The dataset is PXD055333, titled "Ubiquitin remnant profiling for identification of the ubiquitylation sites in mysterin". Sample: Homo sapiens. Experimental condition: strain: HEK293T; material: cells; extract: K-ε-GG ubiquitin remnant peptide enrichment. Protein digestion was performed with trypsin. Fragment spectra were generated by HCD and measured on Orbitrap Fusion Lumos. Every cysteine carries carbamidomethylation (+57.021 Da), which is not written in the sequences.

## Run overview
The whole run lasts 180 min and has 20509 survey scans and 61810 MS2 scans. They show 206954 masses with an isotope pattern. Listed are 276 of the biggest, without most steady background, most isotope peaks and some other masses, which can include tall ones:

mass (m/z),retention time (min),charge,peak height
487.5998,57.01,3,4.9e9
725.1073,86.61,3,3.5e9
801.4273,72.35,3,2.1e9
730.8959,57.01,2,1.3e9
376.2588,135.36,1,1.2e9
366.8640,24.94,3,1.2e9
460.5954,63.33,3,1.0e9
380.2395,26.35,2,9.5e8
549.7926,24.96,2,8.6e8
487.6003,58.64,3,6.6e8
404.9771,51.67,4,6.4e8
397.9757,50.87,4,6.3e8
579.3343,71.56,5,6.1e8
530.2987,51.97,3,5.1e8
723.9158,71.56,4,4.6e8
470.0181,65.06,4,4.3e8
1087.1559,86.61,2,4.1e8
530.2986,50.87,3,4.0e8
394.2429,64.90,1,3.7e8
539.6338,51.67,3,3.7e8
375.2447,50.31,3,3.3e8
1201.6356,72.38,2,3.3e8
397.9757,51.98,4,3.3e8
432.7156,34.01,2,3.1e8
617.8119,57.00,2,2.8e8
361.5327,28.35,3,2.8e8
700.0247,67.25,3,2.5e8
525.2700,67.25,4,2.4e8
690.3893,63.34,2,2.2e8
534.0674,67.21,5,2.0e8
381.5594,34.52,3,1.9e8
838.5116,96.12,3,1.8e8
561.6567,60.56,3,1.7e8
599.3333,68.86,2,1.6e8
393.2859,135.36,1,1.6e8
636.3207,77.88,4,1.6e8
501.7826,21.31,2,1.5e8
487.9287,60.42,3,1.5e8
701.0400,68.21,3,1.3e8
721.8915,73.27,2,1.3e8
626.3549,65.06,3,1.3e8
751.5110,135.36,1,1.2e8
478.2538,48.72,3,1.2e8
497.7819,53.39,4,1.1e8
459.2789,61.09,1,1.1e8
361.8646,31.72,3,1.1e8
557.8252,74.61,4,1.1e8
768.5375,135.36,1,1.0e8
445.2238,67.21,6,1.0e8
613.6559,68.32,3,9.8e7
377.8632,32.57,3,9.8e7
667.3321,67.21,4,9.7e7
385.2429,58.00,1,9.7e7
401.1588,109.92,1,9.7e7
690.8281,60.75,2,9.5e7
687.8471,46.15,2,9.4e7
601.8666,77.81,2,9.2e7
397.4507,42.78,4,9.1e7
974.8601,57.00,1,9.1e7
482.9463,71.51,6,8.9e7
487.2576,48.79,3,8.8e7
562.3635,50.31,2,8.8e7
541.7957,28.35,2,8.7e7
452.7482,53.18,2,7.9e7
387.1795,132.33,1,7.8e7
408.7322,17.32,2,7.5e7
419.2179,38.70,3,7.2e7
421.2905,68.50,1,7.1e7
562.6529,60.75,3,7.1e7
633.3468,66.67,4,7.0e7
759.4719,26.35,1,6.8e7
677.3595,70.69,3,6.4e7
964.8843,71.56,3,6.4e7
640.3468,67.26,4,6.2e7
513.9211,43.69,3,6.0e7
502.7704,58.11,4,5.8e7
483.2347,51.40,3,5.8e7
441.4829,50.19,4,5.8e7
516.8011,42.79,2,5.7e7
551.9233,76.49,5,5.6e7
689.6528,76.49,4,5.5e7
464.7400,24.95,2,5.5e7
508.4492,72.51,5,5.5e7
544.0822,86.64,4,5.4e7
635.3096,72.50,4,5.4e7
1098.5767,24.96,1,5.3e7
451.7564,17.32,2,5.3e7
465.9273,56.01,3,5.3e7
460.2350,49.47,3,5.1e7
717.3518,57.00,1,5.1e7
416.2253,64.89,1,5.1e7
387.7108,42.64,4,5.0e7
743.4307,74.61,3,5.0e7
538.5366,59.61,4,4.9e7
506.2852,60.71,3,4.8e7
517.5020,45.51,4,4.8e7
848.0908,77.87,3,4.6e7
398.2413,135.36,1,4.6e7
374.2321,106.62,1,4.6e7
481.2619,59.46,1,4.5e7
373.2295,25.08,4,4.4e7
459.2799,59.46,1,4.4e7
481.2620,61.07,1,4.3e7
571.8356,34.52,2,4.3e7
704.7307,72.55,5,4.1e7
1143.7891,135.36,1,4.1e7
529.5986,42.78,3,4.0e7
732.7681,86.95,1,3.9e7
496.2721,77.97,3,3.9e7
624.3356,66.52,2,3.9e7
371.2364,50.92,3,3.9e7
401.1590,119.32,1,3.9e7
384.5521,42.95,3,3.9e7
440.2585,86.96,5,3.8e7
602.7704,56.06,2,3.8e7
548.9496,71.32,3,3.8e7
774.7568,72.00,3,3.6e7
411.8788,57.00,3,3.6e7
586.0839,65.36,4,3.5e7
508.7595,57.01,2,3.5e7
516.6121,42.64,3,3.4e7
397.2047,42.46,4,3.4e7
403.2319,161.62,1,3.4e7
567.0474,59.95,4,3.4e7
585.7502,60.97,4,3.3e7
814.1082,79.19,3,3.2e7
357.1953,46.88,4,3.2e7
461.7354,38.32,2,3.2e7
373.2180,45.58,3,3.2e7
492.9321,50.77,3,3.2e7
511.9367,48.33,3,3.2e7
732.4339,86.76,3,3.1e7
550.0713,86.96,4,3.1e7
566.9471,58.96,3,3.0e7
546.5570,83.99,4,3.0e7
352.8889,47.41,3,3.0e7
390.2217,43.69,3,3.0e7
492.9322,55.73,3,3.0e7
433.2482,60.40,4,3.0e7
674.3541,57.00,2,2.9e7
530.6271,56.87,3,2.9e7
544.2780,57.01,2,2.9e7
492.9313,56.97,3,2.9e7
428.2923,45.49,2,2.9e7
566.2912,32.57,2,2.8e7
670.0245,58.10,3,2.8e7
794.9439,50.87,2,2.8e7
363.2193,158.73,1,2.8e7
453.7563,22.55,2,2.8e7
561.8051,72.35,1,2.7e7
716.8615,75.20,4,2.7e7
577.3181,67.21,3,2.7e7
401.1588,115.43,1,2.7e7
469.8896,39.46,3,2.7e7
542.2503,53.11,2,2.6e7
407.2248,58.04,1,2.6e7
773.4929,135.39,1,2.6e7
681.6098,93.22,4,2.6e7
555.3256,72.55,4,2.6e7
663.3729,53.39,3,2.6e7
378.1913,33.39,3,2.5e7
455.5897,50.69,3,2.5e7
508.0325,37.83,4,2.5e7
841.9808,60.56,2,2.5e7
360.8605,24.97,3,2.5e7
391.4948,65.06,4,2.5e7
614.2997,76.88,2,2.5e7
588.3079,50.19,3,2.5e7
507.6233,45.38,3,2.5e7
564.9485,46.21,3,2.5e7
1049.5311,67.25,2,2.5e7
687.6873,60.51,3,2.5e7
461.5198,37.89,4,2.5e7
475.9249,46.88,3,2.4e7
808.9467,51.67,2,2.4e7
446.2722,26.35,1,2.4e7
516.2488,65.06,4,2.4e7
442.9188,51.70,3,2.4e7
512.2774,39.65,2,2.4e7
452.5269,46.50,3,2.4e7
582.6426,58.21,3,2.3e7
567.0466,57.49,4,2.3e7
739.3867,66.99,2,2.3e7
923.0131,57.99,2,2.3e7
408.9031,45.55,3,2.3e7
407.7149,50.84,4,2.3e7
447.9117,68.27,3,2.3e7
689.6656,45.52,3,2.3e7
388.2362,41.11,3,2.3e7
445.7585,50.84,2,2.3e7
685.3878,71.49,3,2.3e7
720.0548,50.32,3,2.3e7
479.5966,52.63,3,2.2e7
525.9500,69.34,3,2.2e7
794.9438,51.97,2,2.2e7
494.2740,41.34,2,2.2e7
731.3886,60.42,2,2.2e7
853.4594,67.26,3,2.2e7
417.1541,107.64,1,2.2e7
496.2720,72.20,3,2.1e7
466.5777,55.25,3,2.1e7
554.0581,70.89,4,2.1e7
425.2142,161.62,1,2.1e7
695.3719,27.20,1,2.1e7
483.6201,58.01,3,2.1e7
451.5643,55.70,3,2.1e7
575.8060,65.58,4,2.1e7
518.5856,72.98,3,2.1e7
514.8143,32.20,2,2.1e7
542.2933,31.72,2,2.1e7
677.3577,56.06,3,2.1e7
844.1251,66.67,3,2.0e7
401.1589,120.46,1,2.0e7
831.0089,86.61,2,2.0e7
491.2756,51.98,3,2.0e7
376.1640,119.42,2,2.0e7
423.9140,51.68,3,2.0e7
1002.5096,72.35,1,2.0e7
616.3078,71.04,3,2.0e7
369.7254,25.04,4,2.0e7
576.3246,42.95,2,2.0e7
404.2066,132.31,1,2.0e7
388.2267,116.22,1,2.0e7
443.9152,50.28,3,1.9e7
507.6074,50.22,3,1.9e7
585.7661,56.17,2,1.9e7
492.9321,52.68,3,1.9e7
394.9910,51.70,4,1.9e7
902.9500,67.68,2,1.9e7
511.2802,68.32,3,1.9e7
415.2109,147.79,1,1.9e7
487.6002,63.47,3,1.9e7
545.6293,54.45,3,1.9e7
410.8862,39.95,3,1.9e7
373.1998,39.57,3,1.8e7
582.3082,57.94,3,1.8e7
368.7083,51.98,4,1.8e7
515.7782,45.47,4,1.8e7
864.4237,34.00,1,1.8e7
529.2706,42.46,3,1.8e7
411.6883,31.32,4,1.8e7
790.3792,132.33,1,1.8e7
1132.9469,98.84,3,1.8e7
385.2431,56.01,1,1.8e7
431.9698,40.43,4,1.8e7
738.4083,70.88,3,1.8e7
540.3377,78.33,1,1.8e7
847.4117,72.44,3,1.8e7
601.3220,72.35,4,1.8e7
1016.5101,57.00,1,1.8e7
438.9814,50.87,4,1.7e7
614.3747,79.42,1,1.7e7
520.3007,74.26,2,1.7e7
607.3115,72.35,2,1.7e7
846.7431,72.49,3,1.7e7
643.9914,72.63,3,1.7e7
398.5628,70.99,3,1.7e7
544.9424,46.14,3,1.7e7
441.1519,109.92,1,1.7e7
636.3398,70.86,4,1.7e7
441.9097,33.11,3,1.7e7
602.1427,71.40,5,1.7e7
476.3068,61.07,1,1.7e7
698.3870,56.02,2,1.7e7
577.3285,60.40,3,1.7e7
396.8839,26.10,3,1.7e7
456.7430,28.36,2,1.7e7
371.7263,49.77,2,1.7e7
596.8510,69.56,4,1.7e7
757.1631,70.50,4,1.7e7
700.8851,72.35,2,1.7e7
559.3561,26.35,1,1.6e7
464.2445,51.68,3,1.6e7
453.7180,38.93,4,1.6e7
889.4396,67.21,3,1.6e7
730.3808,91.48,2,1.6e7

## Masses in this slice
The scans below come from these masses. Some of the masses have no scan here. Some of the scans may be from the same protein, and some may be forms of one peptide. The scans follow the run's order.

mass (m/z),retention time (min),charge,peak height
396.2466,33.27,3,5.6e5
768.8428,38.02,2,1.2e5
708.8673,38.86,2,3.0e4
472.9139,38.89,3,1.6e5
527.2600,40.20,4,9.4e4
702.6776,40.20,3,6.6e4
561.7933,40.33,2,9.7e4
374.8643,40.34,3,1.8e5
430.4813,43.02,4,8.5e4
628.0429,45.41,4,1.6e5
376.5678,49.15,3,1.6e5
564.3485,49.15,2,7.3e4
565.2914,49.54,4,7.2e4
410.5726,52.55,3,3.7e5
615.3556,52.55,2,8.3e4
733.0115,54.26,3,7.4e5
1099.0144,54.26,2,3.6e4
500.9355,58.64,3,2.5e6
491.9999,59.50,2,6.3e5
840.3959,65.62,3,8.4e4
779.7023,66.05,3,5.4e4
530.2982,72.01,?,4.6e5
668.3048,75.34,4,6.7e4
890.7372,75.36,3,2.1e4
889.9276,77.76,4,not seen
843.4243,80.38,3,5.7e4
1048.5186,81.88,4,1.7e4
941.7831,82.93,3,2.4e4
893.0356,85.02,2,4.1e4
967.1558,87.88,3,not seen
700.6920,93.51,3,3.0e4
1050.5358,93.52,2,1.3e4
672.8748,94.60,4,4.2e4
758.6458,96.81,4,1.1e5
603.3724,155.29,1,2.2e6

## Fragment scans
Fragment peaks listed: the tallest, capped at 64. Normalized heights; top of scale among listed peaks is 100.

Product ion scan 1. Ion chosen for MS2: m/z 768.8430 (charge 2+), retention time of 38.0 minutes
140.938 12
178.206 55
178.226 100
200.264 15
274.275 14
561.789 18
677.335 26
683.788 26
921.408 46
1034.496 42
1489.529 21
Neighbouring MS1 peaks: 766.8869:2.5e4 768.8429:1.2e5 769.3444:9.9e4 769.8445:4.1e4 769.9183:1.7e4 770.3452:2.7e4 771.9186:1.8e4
Peak annotations:
m/z 677.335: y_4
m/z 683.788: y_10^2+
m/z 921.408: y_6
m/z 1034.496: y_7
Rank 1: VAGDCLDEK[GG]QCK
Conf.: fair
Other candidates: VAGDCLDEKQCK[GG] - speculative

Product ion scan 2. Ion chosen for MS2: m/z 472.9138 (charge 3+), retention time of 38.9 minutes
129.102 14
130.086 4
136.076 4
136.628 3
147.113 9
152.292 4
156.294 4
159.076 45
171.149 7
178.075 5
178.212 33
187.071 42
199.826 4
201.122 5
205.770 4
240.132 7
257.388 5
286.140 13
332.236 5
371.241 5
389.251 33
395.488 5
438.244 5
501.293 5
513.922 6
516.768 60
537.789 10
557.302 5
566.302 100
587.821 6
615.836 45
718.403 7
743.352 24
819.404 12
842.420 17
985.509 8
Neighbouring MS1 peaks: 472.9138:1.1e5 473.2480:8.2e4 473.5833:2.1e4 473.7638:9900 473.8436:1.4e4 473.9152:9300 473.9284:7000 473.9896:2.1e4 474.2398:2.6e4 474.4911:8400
Peak annotations:
m/z 129.102: y_1-H2O
m/z 130.086: y_1-NH3
m/z 147.113: y_1
m/z 159.076: a_2
m/z 187.071: b_2
m/z 286.140: b_3
m/z 371.241: y_2-H2O
m/z 389.251: y_2
m/z 516.768: y_8^2+
m/z 566.302: y_9^2+
m/z 615.836: y_10^2+
m/z 819.404: y_6
Rank 1: DAVVGRPSMDK[GG]K
Conf.: firm

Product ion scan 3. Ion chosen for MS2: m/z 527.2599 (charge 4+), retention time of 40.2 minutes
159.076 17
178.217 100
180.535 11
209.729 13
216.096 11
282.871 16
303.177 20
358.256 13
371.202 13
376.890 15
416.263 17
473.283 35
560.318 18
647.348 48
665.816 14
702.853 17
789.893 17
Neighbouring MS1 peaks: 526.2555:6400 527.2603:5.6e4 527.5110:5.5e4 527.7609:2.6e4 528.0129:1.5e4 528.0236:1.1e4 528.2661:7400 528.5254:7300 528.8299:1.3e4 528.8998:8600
Peak annotations:
m/z 159.076: b_2
m/z 216.096: b_3
m/z 303.177: y_2
m/z 371.202: internal GAK[GG]
m/z 416.263: y_3
m/z 473.283: y_4
m/z 560.318: y_5
m/z 647.348: y_6
m/z 665.816: b_13^2+
Rank 1: SAGAK[GG]SSGGREDLESSGLQR
Conf.: good

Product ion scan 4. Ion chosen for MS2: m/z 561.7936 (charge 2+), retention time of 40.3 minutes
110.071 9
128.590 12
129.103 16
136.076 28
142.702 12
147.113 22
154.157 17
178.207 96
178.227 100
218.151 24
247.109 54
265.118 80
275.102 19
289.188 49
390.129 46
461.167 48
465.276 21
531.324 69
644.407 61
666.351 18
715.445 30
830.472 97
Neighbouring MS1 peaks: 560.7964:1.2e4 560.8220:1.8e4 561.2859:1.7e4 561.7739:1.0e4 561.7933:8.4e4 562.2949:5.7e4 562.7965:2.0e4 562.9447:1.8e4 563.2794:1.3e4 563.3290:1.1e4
Peak annotations:
m/z 129.103: y_1-H2O
m/z 136.076: Imm-Y
m/z 147.113: y_1
m/z 218.151: y_2
m/z 265.118: a_2
m/z 275.102: b_2-H2O
m/z 289.188: y_3
m/z 390.129: b_3-H2O
m/z 461.167: b_4-H2O
m/z 531.324: y_4
m/z 644.407: y_5
m/z 715.445: y_6
m/z 830.472: y_7
Rank 1: EYDALK[GG]AAK
Conf.: firm

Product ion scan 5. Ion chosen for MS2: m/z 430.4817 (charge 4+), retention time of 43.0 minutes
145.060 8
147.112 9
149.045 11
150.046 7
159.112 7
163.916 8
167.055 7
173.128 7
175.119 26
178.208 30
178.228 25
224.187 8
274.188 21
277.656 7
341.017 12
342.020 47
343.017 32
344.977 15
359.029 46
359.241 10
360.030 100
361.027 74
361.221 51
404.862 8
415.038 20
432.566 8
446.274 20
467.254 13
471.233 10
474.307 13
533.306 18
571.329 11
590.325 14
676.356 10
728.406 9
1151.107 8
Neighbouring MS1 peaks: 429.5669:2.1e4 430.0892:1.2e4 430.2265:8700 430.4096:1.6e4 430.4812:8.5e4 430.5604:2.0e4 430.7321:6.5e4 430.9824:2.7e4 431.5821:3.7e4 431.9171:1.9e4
Peak annotations:
m/z 145.060: b_2
m/z 175.119: y_1
m/z 274.188: y_2
m/z 361.221: y_3
m/z 474.307: y_4
m/z 571.329: y_5-NH3
Rank 1: GSSTAKK[GG]EDINLSVR
Conf.: tentative
Other candidates: GSSTAK[GG]KEDINLSVR - tentative

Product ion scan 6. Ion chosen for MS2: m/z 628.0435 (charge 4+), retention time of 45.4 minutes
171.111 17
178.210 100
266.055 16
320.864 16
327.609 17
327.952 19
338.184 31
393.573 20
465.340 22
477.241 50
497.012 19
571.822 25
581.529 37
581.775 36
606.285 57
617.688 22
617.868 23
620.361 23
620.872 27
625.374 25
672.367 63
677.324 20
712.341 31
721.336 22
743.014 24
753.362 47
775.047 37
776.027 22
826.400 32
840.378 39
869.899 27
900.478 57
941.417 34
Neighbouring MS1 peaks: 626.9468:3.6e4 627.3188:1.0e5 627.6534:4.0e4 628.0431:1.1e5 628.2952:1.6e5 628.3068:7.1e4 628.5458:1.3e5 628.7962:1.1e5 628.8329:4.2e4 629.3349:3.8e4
Peak annotations:
m/z 477.241: y_4
m/z 606.285: y_5
m/z 677.324: b_13^2+
m/z 753.362: y_6
m/z 826.400: b_16-H2O^2+
m/z 840.378: y_7
m/z 869.899: b_17-H2O^2+
m/z 941.417: y_8
Rank 1: LSSGHK[GG]LGGDEGTSQTSFETSNR
Conf.: good

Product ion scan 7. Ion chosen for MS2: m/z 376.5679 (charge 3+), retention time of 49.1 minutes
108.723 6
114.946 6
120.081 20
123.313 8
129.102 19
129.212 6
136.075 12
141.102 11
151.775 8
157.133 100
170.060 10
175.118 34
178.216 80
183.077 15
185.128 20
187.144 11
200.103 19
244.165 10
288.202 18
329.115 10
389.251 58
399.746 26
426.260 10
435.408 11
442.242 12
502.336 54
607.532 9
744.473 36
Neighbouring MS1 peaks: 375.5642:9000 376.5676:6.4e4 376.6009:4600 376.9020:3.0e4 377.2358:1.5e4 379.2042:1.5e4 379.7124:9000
Peak annotations:
m/z 157.133: a_2
m/z 175.118: y_1
m/z 185.128: b_2
m/z 200.103: internal AQ
m/z 288.202: y_2
m/z 389.251: y_3
m/z 442.242: internal AQK[GG]
m/z 502.336: y_4
m/z 744.473: y_5
Rank 1: ALAQK[GG]LTIR
Conf.: firm

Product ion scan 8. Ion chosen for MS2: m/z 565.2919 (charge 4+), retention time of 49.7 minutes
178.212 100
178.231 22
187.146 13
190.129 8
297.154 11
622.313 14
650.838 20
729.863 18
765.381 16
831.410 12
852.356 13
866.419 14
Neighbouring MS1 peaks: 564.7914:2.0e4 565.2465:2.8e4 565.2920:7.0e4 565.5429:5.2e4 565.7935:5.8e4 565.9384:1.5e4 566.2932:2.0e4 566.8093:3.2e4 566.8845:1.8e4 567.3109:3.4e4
Peak annotations:
m/z 297.154: b_4-H2O
m/z 622.313: y_11^2+
m/z 729.863: y_14^2+
m/z 765.381: y_15^2+
m/z 866.419: y_17^2+
Rank 1: AAATIVAMAGTGPGKAGEGEK[GG]EK
Conf.: speculative
Other candidates: AAATIVAMAGTGPGK[GG]AGEGEKEK - speculative

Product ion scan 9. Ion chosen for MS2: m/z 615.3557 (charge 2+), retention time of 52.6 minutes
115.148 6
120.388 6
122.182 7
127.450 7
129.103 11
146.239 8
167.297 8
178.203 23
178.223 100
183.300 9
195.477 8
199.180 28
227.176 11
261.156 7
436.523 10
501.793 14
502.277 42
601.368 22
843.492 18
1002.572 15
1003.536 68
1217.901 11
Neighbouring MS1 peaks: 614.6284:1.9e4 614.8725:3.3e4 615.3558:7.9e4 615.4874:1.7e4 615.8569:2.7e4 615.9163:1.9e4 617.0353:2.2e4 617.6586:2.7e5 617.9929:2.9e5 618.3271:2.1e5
Peak annotations:
m/z 199.180: a_2
m/z 227.176: b_2
m/z 502.277: y_7^2+
m/z 601.368: y_5
m/z 1003.536: y_7
Rank 1: LICK[GG]AELIR
Conf.: good

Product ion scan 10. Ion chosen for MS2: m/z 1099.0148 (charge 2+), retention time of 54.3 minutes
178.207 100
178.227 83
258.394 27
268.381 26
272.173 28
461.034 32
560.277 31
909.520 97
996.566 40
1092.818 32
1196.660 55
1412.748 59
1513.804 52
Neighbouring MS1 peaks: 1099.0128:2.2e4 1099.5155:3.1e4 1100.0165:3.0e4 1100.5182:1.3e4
Peak annotations:
m/z 272.173: y_2
m/z 909.520: y_7
m/z 996.566: y_8
m/z 1196.660: y_10
m/z 1412.748: y_12
m/z 1513.804: y_13
Rank 1: DYTGCSTSESLSPVK[GG]QAPR
Conf.: good

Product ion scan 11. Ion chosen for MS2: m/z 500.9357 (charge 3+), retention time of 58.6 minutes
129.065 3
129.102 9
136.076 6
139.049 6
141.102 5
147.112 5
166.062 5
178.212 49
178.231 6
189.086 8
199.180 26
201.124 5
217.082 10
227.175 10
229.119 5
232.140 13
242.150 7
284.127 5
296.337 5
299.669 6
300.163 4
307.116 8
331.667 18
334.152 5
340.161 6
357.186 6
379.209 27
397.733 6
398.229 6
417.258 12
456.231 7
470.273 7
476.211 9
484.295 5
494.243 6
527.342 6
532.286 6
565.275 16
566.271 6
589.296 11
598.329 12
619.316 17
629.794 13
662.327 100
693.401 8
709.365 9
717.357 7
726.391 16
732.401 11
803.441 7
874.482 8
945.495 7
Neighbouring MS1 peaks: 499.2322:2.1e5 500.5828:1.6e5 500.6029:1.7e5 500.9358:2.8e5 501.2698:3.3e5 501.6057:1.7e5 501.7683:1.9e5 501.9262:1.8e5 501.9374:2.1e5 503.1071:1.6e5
Peak annotations:
m/z 232.140: y_2
m/z 242.150: internal LQ
m/z 284.127: internal PAD
m/z 299.669: b_4^2+
m/z 331.667: y_6^2+
m/z 340.161: b_2-NH3
m/z 357.186: b_2
m/z 379.209: y_3
m/z 470.273: b_3
m/z 494.243: y_4
m/z 565.275: y_5
m/z 598.329: b_4
m/z 662.327: y_6
m/z 709.365: b_5-NH3
m/z 726.391: b_5
Rank 1: NK[GG]LQQLPADFGR
Conf.: firm

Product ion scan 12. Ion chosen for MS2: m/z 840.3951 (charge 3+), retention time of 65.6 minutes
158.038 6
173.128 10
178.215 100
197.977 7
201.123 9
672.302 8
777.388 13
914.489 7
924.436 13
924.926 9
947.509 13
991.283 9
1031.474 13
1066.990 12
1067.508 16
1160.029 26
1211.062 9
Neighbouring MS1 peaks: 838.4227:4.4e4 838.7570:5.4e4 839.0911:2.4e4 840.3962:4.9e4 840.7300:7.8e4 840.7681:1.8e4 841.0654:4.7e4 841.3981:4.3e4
Peak annotations:
m/z 173.128: a_2
m/z 201.123: b_2
m/z 777.388: y_6
m/z 924.436: y_16^2+
m/z 947.509: y_8
m/z 1031.474: y_18^2+
m/z 1066.990: y_19^2+
m/z 1160.029: y_21^2+
Rank 1: VTGEADVEFATHEDAVAAMAK[GG]DK
Conf.: fair
Other candidates: VTGEADVEFATHEDAVAAMAKDK[GG] - speculative

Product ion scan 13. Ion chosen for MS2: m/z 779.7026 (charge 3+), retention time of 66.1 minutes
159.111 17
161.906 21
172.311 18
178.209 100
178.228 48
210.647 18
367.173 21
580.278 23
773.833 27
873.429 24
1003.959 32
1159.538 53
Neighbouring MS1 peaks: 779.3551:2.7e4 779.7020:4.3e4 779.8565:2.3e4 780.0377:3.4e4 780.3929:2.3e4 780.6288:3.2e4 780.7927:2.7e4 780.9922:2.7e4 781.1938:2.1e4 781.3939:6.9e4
Peak annotations:
m/z 580.278: y_10^2+
m/z 873.429: b_7
m/z 1159.538: y_10
Rank 1: NK[GG]MASNIFGTPEENQASWAK
Conf.: tentative

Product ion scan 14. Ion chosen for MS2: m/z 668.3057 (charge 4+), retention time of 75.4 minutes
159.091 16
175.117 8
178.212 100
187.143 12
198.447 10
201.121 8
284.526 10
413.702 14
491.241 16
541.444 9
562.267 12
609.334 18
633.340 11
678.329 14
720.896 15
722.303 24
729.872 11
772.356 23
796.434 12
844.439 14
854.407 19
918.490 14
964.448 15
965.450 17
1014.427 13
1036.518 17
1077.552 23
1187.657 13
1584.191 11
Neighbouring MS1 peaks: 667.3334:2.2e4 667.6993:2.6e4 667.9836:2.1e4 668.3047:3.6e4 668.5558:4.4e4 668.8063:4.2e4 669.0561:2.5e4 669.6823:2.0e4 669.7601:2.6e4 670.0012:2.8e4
Peak annotations:
m/z 159.091: Imm-W
m/z 175.117: y_1
m/z 491.241: y_4
m/z 562.267: y_5
m/z 722.303: y_6
m/z 772.356: y_12^2+
m/z 854.407: b_7
m/z 964.448: y_7
m/z 965.450: y_7 M+1
m/z 1014.427: b_8
Rank 1: DNRPQGWCLSDTYLK[GG]CAMNAR
Conf.: good

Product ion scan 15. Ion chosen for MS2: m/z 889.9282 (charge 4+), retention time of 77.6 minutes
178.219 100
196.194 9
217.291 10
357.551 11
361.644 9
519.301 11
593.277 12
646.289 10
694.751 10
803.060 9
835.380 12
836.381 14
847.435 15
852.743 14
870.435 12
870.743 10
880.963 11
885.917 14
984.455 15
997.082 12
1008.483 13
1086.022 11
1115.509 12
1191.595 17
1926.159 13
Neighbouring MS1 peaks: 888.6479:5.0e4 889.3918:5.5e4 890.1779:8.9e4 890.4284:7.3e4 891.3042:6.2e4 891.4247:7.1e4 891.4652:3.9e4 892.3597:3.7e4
Peak annotations: no assignments
Rank 1: unassigned

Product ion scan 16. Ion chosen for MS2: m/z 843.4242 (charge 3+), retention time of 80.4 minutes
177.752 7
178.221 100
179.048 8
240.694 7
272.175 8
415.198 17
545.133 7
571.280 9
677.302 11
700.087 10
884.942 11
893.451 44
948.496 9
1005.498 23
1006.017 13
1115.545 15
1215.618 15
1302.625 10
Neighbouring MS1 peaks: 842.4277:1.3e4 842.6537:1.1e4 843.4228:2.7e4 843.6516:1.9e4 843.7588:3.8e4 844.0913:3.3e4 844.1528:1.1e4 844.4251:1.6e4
Peak annotations:
m/z 272.175: a_2
m/z 415.198: b_3
m/z 677.302: y_5
m/z 884.942: y_15-NH3^2+
m/z 893.451: y_15^2+
m/z 1215.618: y_10
Rank 1: IWDISQPGSK[GG]SPISQLDCLNR
Conf.: good

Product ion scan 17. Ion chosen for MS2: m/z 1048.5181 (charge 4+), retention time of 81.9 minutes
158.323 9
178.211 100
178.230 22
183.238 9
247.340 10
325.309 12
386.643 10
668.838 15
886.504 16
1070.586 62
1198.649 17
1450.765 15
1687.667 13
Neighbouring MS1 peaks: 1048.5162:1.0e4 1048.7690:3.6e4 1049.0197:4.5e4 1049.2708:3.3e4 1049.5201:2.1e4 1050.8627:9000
Peak annotations:
m/z 668.838: b_12^2+
m/z 886.504: y_8
m/z 1070.586: y_10
m/z 1198.649: y_12
Rank 1: GVHK[GG]EGSLGDELLPLGYSEPEQQEGASAGAPSPTLELASR
Conf.: tentative

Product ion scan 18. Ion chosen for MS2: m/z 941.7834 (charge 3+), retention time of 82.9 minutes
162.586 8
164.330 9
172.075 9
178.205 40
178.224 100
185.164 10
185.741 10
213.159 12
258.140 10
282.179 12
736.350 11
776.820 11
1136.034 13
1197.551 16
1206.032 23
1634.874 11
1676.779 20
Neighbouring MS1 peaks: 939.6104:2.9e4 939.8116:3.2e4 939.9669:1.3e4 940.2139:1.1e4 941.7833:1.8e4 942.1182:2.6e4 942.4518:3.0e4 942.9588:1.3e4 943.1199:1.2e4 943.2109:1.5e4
Peak annotations:
m/z 185.164: a_2
m/z 213.159: b_2
m/z 258.140: y_2-H2O
m/z 282.179: b_3-H2O
m/z 736.350: y_6
m/z 1206.032: y_19^2+
m/z 1676.779: y_13
Rank 1: IVSLPECFNSPYGAK[GG]YFPEYAEK
Conf.: tentative

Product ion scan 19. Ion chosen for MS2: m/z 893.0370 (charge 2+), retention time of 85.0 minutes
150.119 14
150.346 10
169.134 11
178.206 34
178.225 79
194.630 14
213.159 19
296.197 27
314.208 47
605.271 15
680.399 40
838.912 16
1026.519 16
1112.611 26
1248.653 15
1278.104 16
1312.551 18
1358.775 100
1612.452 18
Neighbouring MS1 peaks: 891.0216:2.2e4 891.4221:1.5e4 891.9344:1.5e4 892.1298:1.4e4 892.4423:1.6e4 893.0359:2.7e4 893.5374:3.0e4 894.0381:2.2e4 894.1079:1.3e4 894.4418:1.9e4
Peak annotations:
m/z 213.159: b_2
m/z 296.197: b_3-H2O
m/z 314.208: b_3
m/z 1358.775: y_11
Rank 1: LVTLPVSFAQLK[GG]NLK
Conf.: tentative
Other candidates: LVTLPVSFAQLKNLK[GG] - speculative

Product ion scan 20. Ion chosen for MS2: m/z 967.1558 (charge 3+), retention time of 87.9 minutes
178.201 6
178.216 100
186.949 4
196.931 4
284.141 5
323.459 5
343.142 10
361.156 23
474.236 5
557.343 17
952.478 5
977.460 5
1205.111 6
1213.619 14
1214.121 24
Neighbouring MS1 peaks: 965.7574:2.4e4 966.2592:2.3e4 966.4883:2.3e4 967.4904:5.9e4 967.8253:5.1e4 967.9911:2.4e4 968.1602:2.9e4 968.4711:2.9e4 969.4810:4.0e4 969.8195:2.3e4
Peak annotations:
m/z 343.142: b_3-H2O
m/z 361.156: b_3
m/z 474.236: b_4
m/z 557.343: y_5
m/z 1205.111: y_21-NH3^2+
m/z 1213.619: y_21^2+
m/z 1214.121: y_21^2+ M+1
Rank 1: CSLLPVVNNSGAICNSWK[GG]LDPATLR
Conf.: tentative

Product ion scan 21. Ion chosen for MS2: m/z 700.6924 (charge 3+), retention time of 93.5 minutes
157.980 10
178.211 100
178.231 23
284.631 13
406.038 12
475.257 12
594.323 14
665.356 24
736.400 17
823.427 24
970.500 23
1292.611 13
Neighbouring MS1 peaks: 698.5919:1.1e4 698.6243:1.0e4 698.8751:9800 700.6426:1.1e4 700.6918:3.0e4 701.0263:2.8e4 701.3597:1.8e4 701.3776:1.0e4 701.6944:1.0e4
Peak annotations:
m/z 594.323: y_6
m/z 665.356: y_7
m/z 736.400: y_8
m/z 823.427: y_9
m/z 970.500: y_10
Rank 1: [Acetyl]-TSASTK[GG]VGEIFSAAGAAFTK
Conf.: good

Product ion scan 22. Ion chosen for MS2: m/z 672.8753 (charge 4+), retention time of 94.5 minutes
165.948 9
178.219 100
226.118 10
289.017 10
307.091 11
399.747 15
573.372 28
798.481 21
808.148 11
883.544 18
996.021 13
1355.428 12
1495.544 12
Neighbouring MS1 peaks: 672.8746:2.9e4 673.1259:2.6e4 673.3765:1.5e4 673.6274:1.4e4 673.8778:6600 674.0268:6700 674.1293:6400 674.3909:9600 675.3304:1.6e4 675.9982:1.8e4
Peak annotations:
m/z 399.747: y_7^2+
m/z 573.372: y_5
m/z 798.481: y_7
m/z 883.544: b_7
Rank 1: FPLK[GG]GLLPYDKDLFEPQTALLR
Conf.: tentative
Other candidates: FPLKGLLPYDK[GG]DLFEPQTALLR - speculative

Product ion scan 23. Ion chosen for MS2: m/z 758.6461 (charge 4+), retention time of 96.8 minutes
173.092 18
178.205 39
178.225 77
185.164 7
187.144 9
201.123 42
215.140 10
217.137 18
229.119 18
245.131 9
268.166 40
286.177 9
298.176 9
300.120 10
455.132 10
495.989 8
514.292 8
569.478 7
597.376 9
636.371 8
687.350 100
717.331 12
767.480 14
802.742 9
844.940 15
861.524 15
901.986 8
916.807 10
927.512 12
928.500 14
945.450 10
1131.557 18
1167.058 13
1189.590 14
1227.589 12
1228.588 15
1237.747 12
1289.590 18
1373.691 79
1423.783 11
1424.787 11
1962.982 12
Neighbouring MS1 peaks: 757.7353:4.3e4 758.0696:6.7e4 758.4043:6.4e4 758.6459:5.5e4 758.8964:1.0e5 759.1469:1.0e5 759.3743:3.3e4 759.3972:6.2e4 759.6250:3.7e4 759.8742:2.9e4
Peak annotations:
m/z 173.092: b_2
m/z 268.166: b_3-H2O
m/z 286.177: b_3
m/z 298.176: internal LPS
m/z 300.120: internal PSD
m/z 514.292: b_5
m/z 597.376: y_5
m/z 687.350: y_12^2+
m/z 767.480: y_7
m/z 844.940: y_15^2+
m/z 927.512: y_8
m/z 1373.691: y_12
Rank 1: ATILDLSCNK[GG]LTTLPSDFCGLTHLVK
Conf.: good

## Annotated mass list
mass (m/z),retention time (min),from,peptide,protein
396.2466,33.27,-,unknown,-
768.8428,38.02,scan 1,VAGDCLDEK[GG]QCK (site uncertain),LRRC59
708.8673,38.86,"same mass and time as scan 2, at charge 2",DAVVGRPSMDK[GG]K,ATL3
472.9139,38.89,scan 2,DAVVGRPSMDK[GG]K,ATL3
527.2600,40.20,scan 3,SAGAK[GG]SSGGREDLESSGLQR,JPT1
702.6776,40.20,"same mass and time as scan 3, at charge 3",SAGAK[GG]SSGGREDLESSGLQR,JPT1
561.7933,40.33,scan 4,EYDALK[GG]AAK,LRRC59
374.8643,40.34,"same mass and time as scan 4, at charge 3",EYDALK[GG]AAK,LRRC59
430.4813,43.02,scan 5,GSSTAKK[GG]EDINLSVR (site uncertain),TRIP13
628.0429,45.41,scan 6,LSSGHK[GG]LGGDEGTSQTSFETSNR,UBXN8
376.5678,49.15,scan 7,ALAQK[GG]LTIR,TRIP13
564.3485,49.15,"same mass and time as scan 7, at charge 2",ALAQK[GG]LTIR,TRIP13
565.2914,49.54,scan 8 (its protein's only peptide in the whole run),AAATIVAMAGTGPGKAGEGEK[GG]EK (only a guess),"LRRC8E, if the peptide is right (rests on one peptide)"
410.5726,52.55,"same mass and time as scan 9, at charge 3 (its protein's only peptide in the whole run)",LICK[GG]AELIR,DCTN1 (rests on one peptide)
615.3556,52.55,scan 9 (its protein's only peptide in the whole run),LICK[GG]AELIR,DCTN1 (rests on one peptide)
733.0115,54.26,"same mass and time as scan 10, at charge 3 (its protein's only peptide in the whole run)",DYTGCSTSESLSPVK[GG]QAPR,MPZL1 (rests on one peptide)
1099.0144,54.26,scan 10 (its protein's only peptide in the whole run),DYTGCSTSESLSPVK[GG]QAPR,MPZL1 (rests on one peptide)
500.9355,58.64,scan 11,NK[GG]LQQLPADFGR,LRRC59
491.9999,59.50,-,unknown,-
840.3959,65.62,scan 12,VTGEADVEFATHEDAVAAMAK[GG]DK (site uncertain),HNRNPH2
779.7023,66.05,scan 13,NK[GG]MASNIFGTPEENQASWAK (uncertain),"JPT1, if the peptide is right"
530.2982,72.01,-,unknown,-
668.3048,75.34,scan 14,DNRPQGWCLSDTYLK[GG]CAMNAR,MED23
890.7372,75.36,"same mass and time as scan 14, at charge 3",DNRPQGWCLSDTYLK[GG]CAMNAR,MED23
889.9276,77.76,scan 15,unknown,-
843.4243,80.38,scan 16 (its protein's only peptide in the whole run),IWDISQPGSK[GG]SPISQLDCLNR,TLE3 (rests on one peptide)
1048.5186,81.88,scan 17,GVHK[GG]EGSLGDELLPLGYSEPEQQEGASAGAPSPTLELASR (uncertain),"KCTD12, if the peptide is right"
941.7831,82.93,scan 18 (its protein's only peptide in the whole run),IVSLPECFNSPYGAK[GG]YFPEYAEK (uncertain),"NIT2, if the peptide is right (rests on one peptide)"
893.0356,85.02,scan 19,LVTLPVSFAQLK[GG]NLK (only a guess),"LRRC59, if the peptide is right"
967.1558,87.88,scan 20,CSLLPVVNNSGAICNSWK[GG]LDPATLR (uncertain),"MED23, if the peptide is right"
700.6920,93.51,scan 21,[Acetyl]-TSASTK[GG]VGEIFSAAGAAFTK,BACC1
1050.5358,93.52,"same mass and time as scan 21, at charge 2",[Acetyl]-TSASTK[GG]VGEIFSAAGAAFTK,BACC1
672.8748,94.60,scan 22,FPLK[GG]GLLPYDKDLFEPQTALLR (uncertain),"MED23, if the peptide is right"
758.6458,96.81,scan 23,ATILDLSCNK[GG]LTTLPSDFCGLTHLVK,LRRC59
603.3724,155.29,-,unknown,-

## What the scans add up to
- Scans 1, 4, 11 and 23: 4 peptides of Leucine-rich repeat-containing protein 59 (LRRC59, Q96AG4). These scans cover residues 41-66, 72-83, 127-138 and 202-210 of its 307 residues. Scan 19 may belong here too.
- Scans 5 and 7: 2 peptides of Pachytene checkpoint protein 2 homolog (TRIP13, Q15645). These scans cover residues 29-43 and 191-199 of its 432 residues.